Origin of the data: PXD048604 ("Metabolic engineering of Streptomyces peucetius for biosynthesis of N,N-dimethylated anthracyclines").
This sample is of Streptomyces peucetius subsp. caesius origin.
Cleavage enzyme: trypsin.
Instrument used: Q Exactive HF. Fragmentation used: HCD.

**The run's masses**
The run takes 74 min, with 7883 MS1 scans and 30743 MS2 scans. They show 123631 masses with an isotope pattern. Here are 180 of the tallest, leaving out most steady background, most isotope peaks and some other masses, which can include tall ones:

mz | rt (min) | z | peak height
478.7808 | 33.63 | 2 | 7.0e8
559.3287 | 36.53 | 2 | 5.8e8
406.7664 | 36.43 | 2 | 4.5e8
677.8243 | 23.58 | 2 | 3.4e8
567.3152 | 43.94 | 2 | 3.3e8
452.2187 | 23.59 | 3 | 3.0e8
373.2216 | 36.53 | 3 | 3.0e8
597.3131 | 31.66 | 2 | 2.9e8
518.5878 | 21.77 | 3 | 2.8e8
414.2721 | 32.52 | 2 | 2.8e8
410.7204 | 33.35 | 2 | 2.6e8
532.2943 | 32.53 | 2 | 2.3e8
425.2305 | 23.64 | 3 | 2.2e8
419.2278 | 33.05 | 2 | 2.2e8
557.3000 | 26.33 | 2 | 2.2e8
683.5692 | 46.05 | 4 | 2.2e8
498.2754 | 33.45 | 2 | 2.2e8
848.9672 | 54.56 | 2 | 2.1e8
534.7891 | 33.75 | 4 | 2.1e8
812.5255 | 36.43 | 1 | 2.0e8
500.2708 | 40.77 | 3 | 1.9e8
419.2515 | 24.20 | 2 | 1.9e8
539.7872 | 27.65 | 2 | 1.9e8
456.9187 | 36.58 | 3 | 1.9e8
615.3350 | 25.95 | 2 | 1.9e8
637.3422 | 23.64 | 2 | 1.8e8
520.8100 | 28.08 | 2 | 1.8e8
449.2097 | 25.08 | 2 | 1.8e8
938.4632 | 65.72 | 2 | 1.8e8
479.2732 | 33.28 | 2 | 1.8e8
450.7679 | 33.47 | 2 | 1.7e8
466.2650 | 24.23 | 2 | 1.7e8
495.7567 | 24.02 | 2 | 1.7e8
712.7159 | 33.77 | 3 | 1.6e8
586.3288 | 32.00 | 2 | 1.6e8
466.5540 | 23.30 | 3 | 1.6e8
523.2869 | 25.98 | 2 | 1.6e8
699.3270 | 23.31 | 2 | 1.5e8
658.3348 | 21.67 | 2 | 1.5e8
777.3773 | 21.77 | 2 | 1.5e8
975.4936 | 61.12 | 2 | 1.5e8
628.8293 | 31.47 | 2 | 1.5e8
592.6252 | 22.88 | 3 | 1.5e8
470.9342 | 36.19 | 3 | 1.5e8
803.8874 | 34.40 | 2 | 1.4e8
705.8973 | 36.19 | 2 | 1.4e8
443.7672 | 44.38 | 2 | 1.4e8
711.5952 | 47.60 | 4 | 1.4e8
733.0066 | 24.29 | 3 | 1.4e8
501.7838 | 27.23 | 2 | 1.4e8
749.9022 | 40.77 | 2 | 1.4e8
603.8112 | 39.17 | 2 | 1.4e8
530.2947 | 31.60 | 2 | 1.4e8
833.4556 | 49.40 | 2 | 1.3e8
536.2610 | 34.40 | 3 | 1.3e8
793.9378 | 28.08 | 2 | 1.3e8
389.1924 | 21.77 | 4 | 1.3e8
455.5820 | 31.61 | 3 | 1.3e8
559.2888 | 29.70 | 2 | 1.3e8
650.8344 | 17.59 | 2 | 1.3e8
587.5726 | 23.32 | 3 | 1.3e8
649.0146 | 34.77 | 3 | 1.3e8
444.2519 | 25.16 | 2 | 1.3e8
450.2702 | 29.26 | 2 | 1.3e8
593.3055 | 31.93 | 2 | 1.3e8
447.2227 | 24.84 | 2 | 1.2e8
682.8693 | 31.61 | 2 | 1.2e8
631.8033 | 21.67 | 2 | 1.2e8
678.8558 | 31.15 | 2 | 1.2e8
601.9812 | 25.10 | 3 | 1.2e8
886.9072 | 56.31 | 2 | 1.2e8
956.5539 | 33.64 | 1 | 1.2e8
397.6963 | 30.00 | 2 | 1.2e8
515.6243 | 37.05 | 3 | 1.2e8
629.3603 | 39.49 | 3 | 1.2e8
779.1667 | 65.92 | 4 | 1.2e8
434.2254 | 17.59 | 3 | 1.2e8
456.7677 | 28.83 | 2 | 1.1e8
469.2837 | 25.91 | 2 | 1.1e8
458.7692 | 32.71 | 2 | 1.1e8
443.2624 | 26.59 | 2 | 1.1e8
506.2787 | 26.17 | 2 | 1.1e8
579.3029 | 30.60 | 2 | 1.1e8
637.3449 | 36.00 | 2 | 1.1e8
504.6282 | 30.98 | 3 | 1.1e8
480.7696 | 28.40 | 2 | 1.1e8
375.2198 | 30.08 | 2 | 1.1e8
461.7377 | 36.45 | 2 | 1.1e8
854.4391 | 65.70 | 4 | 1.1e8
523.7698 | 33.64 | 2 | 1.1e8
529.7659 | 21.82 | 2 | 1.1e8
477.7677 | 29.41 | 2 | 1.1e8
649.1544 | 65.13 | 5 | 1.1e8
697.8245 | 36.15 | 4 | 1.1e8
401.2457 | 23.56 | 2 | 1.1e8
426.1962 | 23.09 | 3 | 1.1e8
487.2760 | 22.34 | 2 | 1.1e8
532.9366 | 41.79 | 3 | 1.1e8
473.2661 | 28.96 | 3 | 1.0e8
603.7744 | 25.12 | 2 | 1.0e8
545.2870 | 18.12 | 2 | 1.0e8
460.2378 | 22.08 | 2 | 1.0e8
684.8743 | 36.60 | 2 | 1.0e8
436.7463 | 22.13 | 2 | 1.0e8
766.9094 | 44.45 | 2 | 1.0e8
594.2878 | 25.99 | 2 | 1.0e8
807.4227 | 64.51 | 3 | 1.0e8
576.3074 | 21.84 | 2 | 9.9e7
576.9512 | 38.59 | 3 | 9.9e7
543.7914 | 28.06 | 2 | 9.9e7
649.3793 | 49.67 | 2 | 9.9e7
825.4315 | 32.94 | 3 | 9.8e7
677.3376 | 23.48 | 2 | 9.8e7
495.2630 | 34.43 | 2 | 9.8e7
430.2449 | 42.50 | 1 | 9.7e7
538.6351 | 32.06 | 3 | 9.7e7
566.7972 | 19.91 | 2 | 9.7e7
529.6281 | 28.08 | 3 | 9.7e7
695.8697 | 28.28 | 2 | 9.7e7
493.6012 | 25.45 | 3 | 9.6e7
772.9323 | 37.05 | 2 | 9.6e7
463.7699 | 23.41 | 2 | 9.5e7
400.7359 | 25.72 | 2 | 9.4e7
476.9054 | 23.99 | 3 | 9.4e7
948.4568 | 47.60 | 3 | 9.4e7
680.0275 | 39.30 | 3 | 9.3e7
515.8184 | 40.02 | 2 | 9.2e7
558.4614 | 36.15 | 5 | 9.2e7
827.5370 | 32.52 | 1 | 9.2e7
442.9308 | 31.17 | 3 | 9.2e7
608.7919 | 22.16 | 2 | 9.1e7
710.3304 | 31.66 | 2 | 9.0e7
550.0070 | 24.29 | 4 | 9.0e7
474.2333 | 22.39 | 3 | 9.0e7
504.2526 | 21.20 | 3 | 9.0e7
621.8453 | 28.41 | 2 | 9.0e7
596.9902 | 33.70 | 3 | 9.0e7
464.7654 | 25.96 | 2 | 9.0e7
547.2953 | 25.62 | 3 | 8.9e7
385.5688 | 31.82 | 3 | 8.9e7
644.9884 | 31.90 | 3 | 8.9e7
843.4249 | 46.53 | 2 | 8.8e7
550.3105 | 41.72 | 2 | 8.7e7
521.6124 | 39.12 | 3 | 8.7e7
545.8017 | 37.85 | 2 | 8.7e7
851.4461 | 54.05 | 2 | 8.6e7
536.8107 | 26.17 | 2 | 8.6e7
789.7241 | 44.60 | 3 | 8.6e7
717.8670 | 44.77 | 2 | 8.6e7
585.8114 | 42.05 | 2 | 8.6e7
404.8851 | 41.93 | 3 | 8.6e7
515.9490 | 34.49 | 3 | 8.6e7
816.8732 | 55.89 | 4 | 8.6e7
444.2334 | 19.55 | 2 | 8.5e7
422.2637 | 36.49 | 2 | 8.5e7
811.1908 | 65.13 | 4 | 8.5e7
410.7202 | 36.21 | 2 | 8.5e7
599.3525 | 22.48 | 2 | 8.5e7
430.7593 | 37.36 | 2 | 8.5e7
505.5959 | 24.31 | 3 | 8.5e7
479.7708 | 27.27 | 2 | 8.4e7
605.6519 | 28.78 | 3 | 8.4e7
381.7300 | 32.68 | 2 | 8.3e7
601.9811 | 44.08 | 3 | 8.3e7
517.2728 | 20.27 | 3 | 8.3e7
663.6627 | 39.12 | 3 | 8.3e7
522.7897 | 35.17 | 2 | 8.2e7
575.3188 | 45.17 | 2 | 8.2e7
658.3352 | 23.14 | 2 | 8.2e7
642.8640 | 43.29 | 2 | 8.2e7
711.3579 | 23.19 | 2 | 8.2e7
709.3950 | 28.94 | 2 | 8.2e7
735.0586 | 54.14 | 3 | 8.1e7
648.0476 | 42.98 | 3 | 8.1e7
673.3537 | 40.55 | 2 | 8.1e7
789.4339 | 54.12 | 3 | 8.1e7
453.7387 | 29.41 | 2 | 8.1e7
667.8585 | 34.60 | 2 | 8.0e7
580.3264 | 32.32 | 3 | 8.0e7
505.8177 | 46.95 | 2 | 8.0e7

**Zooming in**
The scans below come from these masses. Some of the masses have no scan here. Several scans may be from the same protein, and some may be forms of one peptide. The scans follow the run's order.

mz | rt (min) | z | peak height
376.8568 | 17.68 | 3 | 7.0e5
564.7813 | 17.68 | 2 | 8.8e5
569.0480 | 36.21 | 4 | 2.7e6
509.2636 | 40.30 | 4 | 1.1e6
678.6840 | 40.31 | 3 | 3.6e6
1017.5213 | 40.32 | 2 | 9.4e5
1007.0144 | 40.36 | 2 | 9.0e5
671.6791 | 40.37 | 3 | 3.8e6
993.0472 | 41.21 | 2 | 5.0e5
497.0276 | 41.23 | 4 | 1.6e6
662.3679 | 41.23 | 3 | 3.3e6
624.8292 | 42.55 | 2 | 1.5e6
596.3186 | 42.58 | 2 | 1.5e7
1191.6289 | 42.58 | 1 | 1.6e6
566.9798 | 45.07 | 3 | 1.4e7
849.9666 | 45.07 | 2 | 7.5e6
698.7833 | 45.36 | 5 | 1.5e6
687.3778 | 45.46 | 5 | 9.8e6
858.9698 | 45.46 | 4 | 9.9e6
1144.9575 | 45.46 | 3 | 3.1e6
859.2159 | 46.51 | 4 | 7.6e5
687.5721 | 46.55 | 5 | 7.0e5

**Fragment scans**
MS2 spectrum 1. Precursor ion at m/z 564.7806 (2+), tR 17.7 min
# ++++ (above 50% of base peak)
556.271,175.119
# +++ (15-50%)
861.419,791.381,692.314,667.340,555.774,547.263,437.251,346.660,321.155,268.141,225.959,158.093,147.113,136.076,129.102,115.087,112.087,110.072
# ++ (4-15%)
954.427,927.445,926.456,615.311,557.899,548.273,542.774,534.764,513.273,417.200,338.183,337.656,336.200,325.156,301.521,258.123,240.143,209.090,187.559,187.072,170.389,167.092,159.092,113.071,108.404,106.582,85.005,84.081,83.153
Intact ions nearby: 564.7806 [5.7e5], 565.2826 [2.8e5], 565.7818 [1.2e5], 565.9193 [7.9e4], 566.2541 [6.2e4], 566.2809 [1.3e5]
Putative peptide: (pyro)-QRGHTEVYR - 99%
Peaks accounted for: immonium H 110.072, immonium R-NH3 112.087, immonium Y 136.076, y1-NH3 158.093, y1 175.119, a2 240.143, b2 268.141, y2-NH3 321.155, b6-H2O++ 337.656, y2 338.183, b6++ 346.660, y3 437.251, parent-H2O++ 555.774, parent-NH3++ 556.271, y5 667.340, b6 692.314, b7 791.381, y7 861.419

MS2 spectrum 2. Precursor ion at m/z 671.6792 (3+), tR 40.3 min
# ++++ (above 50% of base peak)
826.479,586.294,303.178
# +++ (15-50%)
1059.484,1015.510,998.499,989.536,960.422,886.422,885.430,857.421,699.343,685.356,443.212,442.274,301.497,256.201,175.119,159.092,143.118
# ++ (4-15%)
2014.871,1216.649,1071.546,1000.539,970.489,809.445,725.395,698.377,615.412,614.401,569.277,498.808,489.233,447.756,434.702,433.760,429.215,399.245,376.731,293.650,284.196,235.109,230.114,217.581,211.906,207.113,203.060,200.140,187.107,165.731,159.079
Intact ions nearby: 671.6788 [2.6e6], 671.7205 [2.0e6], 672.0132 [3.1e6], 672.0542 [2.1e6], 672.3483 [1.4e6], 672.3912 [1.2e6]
Putative peptide: LDRAENWITTQVPADQR - 99%
Peaks accounted for: immonium W 159.092, y1 175.119, int. TQ 230.114, y5++ 293.650, y2 303.178, b7-NH3++ 434.702, b7++ 443.212, y4 489.233, y5-NH3 569.277, y5 586.294, y6 685.356, b6 699.343, a7 857.421, b7 885.430, b8 998.499, y9 1015.510
Probably co-isolated: RGGKVWINIYPDRPLTK [z=3] - b4 399.245, y5 614.401, y7 826.479, y8 989.536

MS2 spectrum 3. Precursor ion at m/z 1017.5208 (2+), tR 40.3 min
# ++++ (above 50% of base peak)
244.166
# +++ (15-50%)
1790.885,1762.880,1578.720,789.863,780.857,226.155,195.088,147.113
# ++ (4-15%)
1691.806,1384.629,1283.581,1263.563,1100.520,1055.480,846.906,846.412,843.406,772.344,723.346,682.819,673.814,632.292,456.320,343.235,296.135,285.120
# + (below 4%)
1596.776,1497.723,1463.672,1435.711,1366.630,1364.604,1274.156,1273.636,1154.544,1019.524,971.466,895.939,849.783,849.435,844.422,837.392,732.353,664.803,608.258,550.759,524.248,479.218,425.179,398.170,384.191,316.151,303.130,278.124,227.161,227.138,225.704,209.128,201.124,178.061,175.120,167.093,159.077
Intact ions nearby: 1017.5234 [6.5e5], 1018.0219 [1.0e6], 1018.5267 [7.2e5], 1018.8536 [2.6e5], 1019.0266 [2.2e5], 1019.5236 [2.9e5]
Putative peptide: GHTEVYRGAEYTVDLVPK - 99%
Peaks accounted for: y1 147.113, a2 167.093, b2 195.088, int. TV 201.124, y2-H2O 226.155, y2-NH3 227.138, y2 244.166, b3-H2O 278.124, b3 296.135, int. TVD 316.151, y3 343.235, b4 425.179, y4 456.320, int. YTVD 479.218, b5 524.248, b10++ 550.759, b11++ 632.292, b12-H2O++ 673.814, b12++ 682.819, b13-H2O++ 723.346, b13++ 732.353, b14-H2O++ 780.857, b14++ 789.863, b15-H2O++ 837.392, b7 843.406, b15++ 846.412, b15++ iso1 846.906, b16++ 895.939, b9 971.466, b10 1100.520, b11 1263.563, b12 1364.604, b13 1463.672, b14 1578.720, b15 1691.806, a16 1762.880, b16 1790.885

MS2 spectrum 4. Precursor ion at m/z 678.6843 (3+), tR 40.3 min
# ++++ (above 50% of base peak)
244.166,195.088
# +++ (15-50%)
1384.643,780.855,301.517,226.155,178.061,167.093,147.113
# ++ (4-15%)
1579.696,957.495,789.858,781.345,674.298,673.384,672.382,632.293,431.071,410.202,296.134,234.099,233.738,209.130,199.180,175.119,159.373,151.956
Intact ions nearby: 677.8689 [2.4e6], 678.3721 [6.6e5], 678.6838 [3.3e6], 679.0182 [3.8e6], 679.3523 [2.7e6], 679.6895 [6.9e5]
The same neutral mass as scan 3, at another charge and at about the same time. Shared peaks include scan 3's b2, b3, b11++, b14++, y1 and y2.
Putative peptide: GHTEVYRGAEYTVDLVPK - 90%
Peaks accounted for: y1 147.113, a2 167.093, b2 195.088, y2-H2O 226.155, y2 244.166, b3 296.134, b11++ 632.293, b12-NH3++ 674.298, b14-H2O++ 780.855, b14-NH3++ 781.345, b14++ 789.858

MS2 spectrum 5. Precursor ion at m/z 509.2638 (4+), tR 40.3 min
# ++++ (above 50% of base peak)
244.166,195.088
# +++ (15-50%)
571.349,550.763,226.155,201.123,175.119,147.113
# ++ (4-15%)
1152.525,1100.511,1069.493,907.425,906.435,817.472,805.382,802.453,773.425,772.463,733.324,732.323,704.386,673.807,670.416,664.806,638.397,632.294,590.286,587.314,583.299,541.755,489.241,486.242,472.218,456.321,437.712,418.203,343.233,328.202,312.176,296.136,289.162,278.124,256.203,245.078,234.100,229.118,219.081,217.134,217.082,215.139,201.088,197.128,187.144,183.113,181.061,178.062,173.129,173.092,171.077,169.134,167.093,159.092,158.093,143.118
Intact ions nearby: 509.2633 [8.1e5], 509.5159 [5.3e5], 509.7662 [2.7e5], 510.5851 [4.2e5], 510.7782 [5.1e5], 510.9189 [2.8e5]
The same neutral mass as scan 3, in a different charge state and at about the same time. The peaks in common include scan 3's b3, b10, b10++, b11++, y1, y2, y3 and y4.
Putative peptide: GHTEVYRGAEYTVDLVPK - 99%
Peaks accounted for: y1 147.113, a2 167.093, int. VP-CO 169.134, int. AE-CO 173.092, int. TV-CO 173.129, int. TV-H2O 183.113, b2 195.088, int. VP 197.128, int. AE 201.088, int. TV 201.123, y2-H2O 226.155, int. EV 229.118, y2 244.166, b3-H2O 278.124, b3 296.136, y3 343.233, y4 456.321, b9++ 486.242, b10-H2O++ 541.755, b10++ 550.763, y5 571.349, y11-H2O++ 587.314, b11++ 632.294, y6 670.416, b12-H2O++ 673.807, b10 1100.511

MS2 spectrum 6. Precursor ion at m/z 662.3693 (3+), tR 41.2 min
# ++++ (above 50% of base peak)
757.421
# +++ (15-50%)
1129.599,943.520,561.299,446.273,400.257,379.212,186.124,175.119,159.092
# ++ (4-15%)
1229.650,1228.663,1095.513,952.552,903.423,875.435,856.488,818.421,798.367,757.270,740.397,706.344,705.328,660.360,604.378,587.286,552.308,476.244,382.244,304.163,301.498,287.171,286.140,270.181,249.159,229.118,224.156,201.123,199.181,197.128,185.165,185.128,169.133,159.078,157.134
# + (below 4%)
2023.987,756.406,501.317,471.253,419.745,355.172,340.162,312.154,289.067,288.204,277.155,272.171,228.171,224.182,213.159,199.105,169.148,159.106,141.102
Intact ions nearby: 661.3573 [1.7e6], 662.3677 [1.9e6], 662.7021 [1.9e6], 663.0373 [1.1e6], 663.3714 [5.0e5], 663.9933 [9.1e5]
Putative peptide: TGKIGDGKVWSVPVDTAVR - 99%
Peaks accounted for: b2 159.078, immonium W 159.092, int. VP-CO 169.133, y1 175.119, int. GK 186.124, int. VP 197.128, int. KV 228.171, int. IGD 286.140, b3 287.171, int. PVD 312.154, b8++ 379.212, b4-H2O 382.244, b4 400.257, b9-H2O++ 419.745, y4 446.273, y5 561.299, b8-NH3 740.397, b8 757.421, b9 856.488, y9 943.520, b11 1129.599, b12 1228.663

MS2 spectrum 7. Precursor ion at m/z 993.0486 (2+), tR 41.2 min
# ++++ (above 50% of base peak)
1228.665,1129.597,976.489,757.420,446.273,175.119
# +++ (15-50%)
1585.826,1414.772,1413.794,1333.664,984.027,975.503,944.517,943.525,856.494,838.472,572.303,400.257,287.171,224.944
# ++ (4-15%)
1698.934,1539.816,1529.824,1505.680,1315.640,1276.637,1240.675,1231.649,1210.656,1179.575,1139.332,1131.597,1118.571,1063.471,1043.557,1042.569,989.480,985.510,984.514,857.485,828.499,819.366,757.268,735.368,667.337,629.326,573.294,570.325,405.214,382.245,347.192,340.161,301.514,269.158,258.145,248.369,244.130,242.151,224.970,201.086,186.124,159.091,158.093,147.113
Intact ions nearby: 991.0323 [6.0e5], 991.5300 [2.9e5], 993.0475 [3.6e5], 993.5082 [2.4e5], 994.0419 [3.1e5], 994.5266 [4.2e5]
The same neutral mass as scan 6, at another charge and at about the same time. Shared peaks include that scan's b4, b8, b9, b11, b12, y1, y4 and y9.
Putative peptide: TGKIGDGKVWSVPVDTAVR - 99%
Peaks accounted for: y1-NH3 158.093, immonium W 159.091, y1 175.119, int. GK 186.124, b3-H2O 269.158, b3 287.171, b4-H2O 382.245, b4 400.257, y4 446.273, b6 572.303, b7 629.326, b8 757.420, a9 828.499, b9-H2O 838.472, b9 856.494, y9 943.525, parent-H2O++ 984.027, b10 1042.569, b11 1129.597, b12-H2O 1210.656, b12 1228.665, y13 1413.794, b15 1539.816, y15 1585.826, y16 1698.934

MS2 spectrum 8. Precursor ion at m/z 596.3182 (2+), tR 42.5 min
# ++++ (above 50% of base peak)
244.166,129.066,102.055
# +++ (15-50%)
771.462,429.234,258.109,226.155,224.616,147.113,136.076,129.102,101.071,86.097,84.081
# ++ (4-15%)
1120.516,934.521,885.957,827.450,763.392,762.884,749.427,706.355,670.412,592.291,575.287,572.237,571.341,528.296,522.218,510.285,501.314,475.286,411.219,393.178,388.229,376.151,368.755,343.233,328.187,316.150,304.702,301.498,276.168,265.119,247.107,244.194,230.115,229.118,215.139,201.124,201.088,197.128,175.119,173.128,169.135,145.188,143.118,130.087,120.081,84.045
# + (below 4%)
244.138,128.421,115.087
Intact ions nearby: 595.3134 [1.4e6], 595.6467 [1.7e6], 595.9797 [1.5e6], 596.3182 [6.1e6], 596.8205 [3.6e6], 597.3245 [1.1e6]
Relative to scan 5, this peptide measures about 842.40 Da lighter. Recurring here: scan 5's y1, y2, y3, y5 and y6. Shifted by that mass: that scan's b10 to 258.109 (b3 here).
Putative peptide: GAEYTVDLVPK - 99%
Peaks accounted for: immonium E-H2O 84.045, immonium K-NH3 84.081, immonium L/I 86.097, a2 101.071, immonium E 102.055, b2 129.066, y1-H2O 129.102, y1-NH3 130.087, immonium Y 136.076, y1 147.113, int. VP-CO 169.135, int. TV-CO 173.128, int. VP 197.128, int. AE 201.088, int. TV 201.124, y2-H2O 226.155, int. DL 229.118, a3 230.115, y2 244.166, int. YT-H2O 247.107, b3 258.109, int. YT 265.119, int. TVD 316.150, int. VDL 328.187, y3 343.233, int. TVDL 429.234, b5 522.218, y5 571.341, y6 670.412, y7 771.462, y8 934.521

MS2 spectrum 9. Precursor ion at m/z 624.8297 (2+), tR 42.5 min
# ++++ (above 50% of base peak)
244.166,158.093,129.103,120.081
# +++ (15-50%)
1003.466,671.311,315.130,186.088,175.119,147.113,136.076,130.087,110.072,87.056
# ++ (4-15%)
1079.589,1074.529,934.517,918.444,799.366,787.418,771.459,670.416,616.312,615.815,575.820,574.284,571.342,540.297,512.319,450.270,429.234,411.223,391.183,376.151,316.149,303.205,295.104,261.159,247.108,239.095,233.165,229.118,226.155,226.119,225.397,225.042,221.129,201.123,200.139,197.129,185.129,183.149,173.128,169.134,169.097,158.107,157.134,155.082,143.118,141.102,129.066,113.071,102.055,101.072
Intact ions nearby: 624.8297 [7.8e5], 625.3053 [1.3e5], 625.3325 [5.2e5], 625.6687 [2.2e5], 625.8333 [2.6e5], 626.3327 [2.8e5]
Against scan 8, the neutral mass is about 57.02 Da heavier. The peaks in common include scan 8's y1, y2, y5, y6, y7 and y8. Shifted by that mass: scan 8's b2 to 186.088, b3 to 315.130.
Putative peptide: (cam)-GAEYTVDLVPK - 70%
Peaks accounted for: a1 87.056, immonium E 102.055, y1-H2O 129.103, y1-NH3 130.087, immonium Y 136.076, y1 147.113, a2 158.093, int. VP-CO 169.134, int. TV-CO 173.128, b2 186.088, int. VP 197.129, int. TV 201.123, y2-H2O 226.155, int. DL 229.118, y2 244.166, b3 315.130, int. TVD 316.149, int. TVDL 429.234, y5 571.342, parent-H2O++ 615.815, parent-NH3++ 616.312, y6 670.416, y7 771.459, y8 934.517

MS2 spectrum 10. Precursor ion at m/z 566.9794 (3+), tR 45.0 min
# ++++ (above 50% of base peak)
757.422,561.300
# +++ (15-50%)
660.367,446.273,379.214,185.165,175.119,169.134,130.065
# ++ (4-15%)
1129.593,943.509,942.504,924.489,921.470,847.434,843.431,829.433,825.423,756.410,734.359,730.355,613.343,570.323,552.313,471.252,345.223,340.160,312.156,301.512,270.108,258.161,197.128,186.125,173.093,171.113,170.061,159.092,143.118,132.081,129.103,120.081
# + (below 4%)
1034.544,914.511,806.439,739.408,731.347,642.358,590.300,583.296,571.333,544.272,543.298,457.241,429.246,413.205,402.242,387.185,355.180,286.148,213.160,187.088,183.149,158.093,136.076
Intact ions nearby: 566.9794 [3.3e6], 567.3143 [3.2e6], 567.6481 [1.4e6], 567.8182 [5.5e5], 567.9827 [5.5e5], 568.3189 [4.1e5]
Compared with scan 7, this peptide measures about 286.17 Da lighter. Shared peaks include scan 7's y1, y4 and y9. Moved by the same mass: that scan's b8 to 471.252 (b5 here), b9 to 570.323 (b6 here), b10 to 756.410 (b7 here), b11 to 843.431 (b8 here), b12 to 942.504 (b9 here).
Putative peptide: IGDGKVWSVPVDTAVR - 99%
Peaks accounted for: a2 143.118, y1-NH3 158.093, immonium W 159.092, int. VP-CO 169.134, b2 171.113, int. TA 173.093, y1 175.119, int. GK 186.125, int. VP 197.128, int. PVD 312.156, y3 345.223, y7++ 379.214, int. VDTA 387.185, int. PVDT 413.205, y4-NH3 429.246, y4 446.273, b5 471.252, y5-NH3 544.272, b6-H2O 552.313, y5 561.300, b6 570.323, y6-H2O 642.358, y6 660.367, y7-H2O 739.408, b7 756.410, y7 757.422, b8-H2O 825.423, b8 843.431, a9 914.511, b9-H2O 924.489, b9 942.504, y9 943.509, y10 1129.593

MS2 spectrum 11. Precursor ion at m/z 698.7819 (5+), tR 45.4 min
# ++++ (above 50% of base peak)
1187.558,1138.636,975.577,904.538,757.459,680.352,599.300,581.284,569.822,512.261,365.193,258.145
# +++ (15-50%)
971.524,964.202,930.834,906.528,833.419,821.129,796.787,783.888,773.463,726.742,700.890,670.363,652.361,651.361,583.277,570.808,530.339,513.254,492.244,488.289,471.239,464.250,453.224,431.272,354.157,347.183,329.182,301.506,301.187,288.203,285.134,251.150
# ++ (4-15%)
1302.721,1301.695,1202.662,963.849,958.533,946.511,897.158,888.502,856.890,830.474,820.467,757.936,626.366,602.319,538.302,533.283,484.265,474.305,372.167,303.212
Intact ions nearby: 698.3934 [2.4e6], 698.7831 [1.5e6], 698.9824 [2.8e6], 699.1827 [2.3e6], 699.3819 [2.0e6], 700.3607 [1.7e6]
Putative peptide: GSQTGGIVTTEAPIHVSNVQLVVEK(cam)DGNKVVTR - 30%; alternatively GSQTGGIVTTEAPIHVSNVQLVVE(cam)KDGNKVVTR - 5%
Positional isomers that this scan does not fully resolve.
Fragments explained for the first candidate: y4 474.305, b7-H2O 583.277, y11++ 651.361, y12++ 700.890, y19+++ 726.742, y7 773.463, y21+++ 796.787, y22+++ 820.467, y8 888.502, y24+++ 897.158, y25+++ 930.834, y26+++ 963.849, y17++ 971.524, y10 1202.662, y11 1301.695

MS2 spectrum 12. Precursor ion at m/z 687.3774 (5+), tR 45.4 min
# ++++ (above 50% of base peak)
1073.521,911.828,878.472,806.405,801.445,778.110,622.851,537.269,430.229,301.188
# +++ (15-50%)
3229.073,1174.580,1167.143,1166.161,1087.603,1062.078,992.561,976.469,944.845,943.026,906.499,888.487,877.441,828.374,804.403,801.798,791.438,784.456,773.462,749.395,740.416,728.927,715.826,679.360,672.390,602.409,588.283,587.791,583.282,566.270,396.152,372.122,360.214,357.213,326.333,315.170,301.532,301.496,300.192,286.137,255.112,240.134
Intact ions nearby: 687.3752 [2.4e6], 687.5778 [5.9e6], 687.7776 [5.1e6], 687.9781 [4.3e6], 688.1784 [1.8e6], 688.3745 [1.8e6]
Putative peptide: GSQTGGIVTTEAPIHVSNVQLVVEKDGNKVVTR - 90%
Peaks accounted for: b3-H2O 255.112, int. VVT 300.192, int. VEK 357.213, b7-H2O 583.282, y11++ 622.851, y12++ 672.390, y13++ 728.927, y7 773.462, y22+++ 801.445, y8 888.487, y25+++ 911.828, y17++ 943.026, y26+++ 944.845, y18++ 992.561, y21++ 1166.161

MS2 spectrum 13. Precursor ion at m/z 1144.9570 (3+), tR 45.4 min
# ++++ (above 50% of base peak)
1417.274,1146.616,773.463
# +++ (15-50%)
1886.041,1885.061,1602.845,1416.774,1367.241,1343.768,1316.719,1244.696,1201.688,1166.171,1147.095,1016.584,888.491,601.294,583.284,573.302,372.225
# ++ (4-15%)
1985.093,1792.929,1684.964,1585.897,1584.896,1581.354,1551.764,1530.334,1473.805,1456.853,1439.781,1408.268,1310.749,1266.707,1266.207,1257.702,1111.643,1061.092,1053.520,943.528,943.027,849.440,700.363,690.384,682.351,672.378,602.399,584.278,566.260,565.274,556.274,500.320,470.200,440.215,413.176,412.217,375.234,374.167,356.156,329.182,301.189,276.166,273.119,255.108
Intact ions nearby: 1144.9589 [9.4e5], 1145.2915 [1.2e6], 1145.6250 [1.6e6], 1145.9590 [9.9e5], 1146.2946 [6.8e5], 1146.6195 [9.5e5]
Same neutral mass as scan 12, in a different charge state and at about the same time. Recurring here: that scan's y7, y8, y12++, y17++ and y21++.
Putative peptide: GSQTGGIVTTEAPIHVSNVQLVVEKDGNKVVTR - 99%
Peaks accounted for: b3-H2O 255.108, b3 273.119, y2 276.166, int. TGGI 329.182, b4-H2O 356.156, b4 374.167, y3 375.234, b5-H2O 413.176, b6-H2O 470.200, a7 573.302, b7-H2O 583.284, b7-NH3 584.278, b7 601.294, y5 602.399, y12++ 672.378, b8-H2O 682.351, b8 700.363, y7 773.463, y8 888.491, y17++ 943.027, y17++ iso1 943.528, y9 1016.584, y19++ 1061.092, y21++ 1166.171, y22++ 1201.688, y11 1244.696, y23-NH3++ 1257.702, y23++ 1266.207, y23++ iso1 1266.707, y24++ 1316.719, y12 1343.768, y25++ 1367.241, y26-NH3++ 1408.268, y26++ 1416.774, y26++ iso1 1417.274, y13 1456.853, y29++ 1530.334, y14 1584.896, y14 iso1 1585.897, y17 1885.061

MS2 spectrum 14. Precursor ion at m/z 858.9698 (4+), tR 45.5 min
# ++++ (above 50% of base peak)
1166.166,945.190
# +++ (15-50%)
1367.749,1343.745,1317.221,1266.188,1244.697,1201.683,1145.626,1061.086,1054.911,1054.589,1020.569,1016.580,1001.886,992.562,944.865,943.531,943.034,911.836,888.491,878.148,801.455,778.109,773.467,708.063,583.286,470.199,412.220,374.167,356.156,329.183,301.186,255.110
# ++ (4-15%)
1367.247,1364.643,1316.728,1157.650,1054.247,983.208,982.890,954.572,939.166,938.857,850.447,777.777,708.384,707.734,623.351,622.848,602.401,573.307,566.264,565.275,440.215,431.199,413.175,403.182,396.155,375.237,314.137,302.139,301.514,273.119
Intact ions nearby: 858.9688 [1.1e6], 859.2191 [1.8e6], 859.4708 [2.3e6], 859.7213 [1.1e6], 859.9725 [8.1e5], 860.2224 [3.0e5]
The same neutral mass as scan 12, at another charge and at about the same time. Shared peaks include scan 12's y8, y11++, y17++, y18++, y21++, y22+++, y25+++ and y26+++.
Putative peptide: GSQTGGIVTTEAPIHVSNVQLVVEKDGNKVVTR - 99%
Peaks accounted for: b3-H2O 255.110, b3 273.119, int. TGGI 329.183, b4-H2O 356.156, b4 374.167, y3 375.237, int. TTEA 403.182, b5-H2O 413.175, b6-H2O 470.199, y10++ 573.307, b7-H2O 583.286, y5 602.401, y11++ 622.848, y11++ iso1 623.351, y19+++ 707.734, y19+++ iso1 708.063, y7 773.467, y21+++ 777.777, y21+++ iso1 778.109, y22+++ 801.455, y24+++ 878.148, y8 888.491, y25+++ 911.836, y17++ 943.034, y17++ iso1 943.531, y26+++ 944.865, y18++ 992.562, y9 1016.580, y29+++ 1020.569, y30+++ 1054.247, y30+++ iso1 1054.589, y19++ 1061.086, y10 1145.626, y21-NH3++ 1157.650, y21++ 1166.166, y22++ 1201.683, y11 1244.697, y23++ 1266.188, y24++ 1316.728, y24++ iso1 1317.221, y12 1343.745, y25++ 1367.247, y25++ iso1 1367.749

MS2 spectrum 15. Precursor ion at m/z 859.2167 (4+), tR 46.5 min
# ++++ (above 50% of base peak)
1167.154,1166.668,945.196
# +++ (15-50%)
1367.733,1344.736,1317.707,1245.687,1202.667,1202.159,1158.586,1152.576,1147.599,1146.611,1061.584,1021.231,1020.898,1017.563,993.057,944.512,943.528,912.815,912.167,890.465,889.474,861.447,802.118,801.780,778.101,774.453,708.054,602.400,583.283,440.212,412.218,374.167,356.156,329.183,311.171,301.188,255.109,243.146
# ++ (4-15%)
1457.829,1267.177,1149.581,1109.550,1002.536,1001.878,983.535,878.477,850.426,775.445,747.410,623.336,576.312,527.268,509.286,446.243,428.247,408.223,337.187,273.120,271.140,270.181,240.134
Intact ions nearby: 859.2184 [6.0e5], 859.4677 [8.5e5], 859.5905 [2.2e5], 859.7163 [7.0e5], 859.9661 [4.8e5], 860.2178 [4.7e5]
Relative to scan 12, this peptide measures about 0.99 Da heavier. Shifted by that mass, divided by the ion's charge: that scan's y7 to 774.453, y8 to 889.474, y11++ to 623.336, y17++ to 943.528, y18++ to 993.057.
Putative peptide: GSQTGGIVTTEAPIHVSNVQLVVEKDGN(deam)KVVTR - 98%
Peaks accounted for: b3-H2O 255.109, int. GIV 270.181, b3 273.120, int. TGGI 329.183, b4-H2O 356.156, b4 374.167, y9++ 509.286, b7-H2O 583.283, y5 602.400, y11++ 623.336, y19+++ 708.054, y7 774.453, y21+++ 778.101, y22+++ 801.780, y22+++ iso1 802.118, y24+++ 878.477, y8 889.474, y25+++ 912.167, y17++ 943.528, y26+++ 945.196, y18++ 993.057, y28+++ 1001.878, y9 1017.563, y29+++ 1020.898, y29+++ iso1 1021.231, y19++ 1061.584, y10 1146.611, y21++ 1166.668, y22++ 1202.159, y22++ iso1 1202.667, y11 1245.687, y12 1344.736, y25++ 1367.733, y13 1457.829

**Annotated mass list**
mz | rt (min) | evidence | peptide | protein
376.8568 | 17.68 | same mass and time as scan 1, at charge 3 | (pyro)-QRGHTEVYR | Nitrogen regulatory protein P-II (A0ABY6ICD7)
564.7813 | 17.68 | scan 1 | (pyro)-QRGHTEVYR | Nitrogen regulatory protein P-II (A0ABY6ICD7)
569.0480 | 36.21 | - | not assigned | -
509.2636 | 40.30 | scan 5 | GHTEVYRGAEYTVDLVPK | Nitrogen regulatory protein P-II (A0ABY6ICD7)
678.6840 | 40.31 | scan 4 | GHTEVYRGAEYTVDLVPK | Nitrogen regulatory protein P-II (A0ABY6ICD7)
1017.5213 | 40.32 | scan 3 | GHTEVYRGAEYTVDLVPK | Nitrogen regulatory protein P-II (A0ABY6ICD7)
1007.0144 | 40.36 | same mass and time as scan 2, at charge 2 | LDRAENWITTQVPADQR | -
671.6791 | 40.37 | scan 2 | LDRAENWITTQVPADQR | -
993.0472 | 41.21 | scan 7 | TGKIGDGKVWSVPVDTAVR | Nitrogen regulatory protein P-II (A0ABY6ICD7)
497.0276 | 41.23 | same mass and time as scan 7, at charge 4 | TGKIGDGKVWSVPVDTAVR | Nitrogen regulatory protein P-II (A0ABY6ICD7)
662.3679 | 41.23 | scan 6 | TGKIGDGKVWSVPVDTAVR | Nitrogen regulatory protein P-II (A0ABY6ICD7)
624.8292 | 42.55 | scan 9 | (cam)-GAEYTVDLVPK (uncertain) | Nitrogen regulatory protein P-II (A0ABY6ICD7), if the peptide is right
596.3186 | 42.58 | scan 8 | GAEYTVDLVPK | Nitrogen regulatory protein P-II (A0ABY6ICD7)
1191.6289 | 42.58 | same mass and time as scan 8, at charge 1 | GAEYTVDLVPK | Nitrogen regulatory protein P-II (A0ABY6ICD7)
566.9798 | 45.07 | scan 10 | IGDGKVWSVPVDTAVR | Nitrogen regulatory protein P-II (A0ABY6ICD7)
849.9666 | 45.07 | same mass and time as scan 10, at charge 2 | IGDGKVWSVPVDTAVR | Nitrogen regulatory protein P-II (A0ABY6ICD7)
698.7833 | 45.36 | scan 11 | GSQTGGIVTTEAPIHVSNVQLVVEK(cam)DGNKVVTR (only a guess) | -
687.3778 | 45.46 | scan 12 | GSQTGGIVTTEAPIHVSNVQLVVEKDGNKVVTR | -
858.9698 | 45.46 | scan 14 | GSQTGGIVTTEAPIHVSNVQLVVEKDGNKVVTR | -
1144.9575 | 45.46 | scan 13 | GSQTGGIVTTEAPIHVSNVQLVVEKDGNKVVTR | -
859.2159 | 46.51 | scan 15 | GSQTGGIVTTEAPIHVSNVQLVVEKDGN(deam)KVVTR | -
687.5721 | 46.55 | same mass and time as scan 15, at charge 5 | GSQTGGIVTTEAPIHVSNVQLVVEKDGN(deam)KVVTR | -

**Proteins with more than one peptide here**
- Scans 1, 3, 4, 5, 6, 7, 8 and 10: 5 peptides of Nitrogen regulatory protein P-II (OGH68_26505, A0ABY6ICD7). These scans cover residues 39-58 and 83-101 of its 112 residues. Scan 9 may belong here too.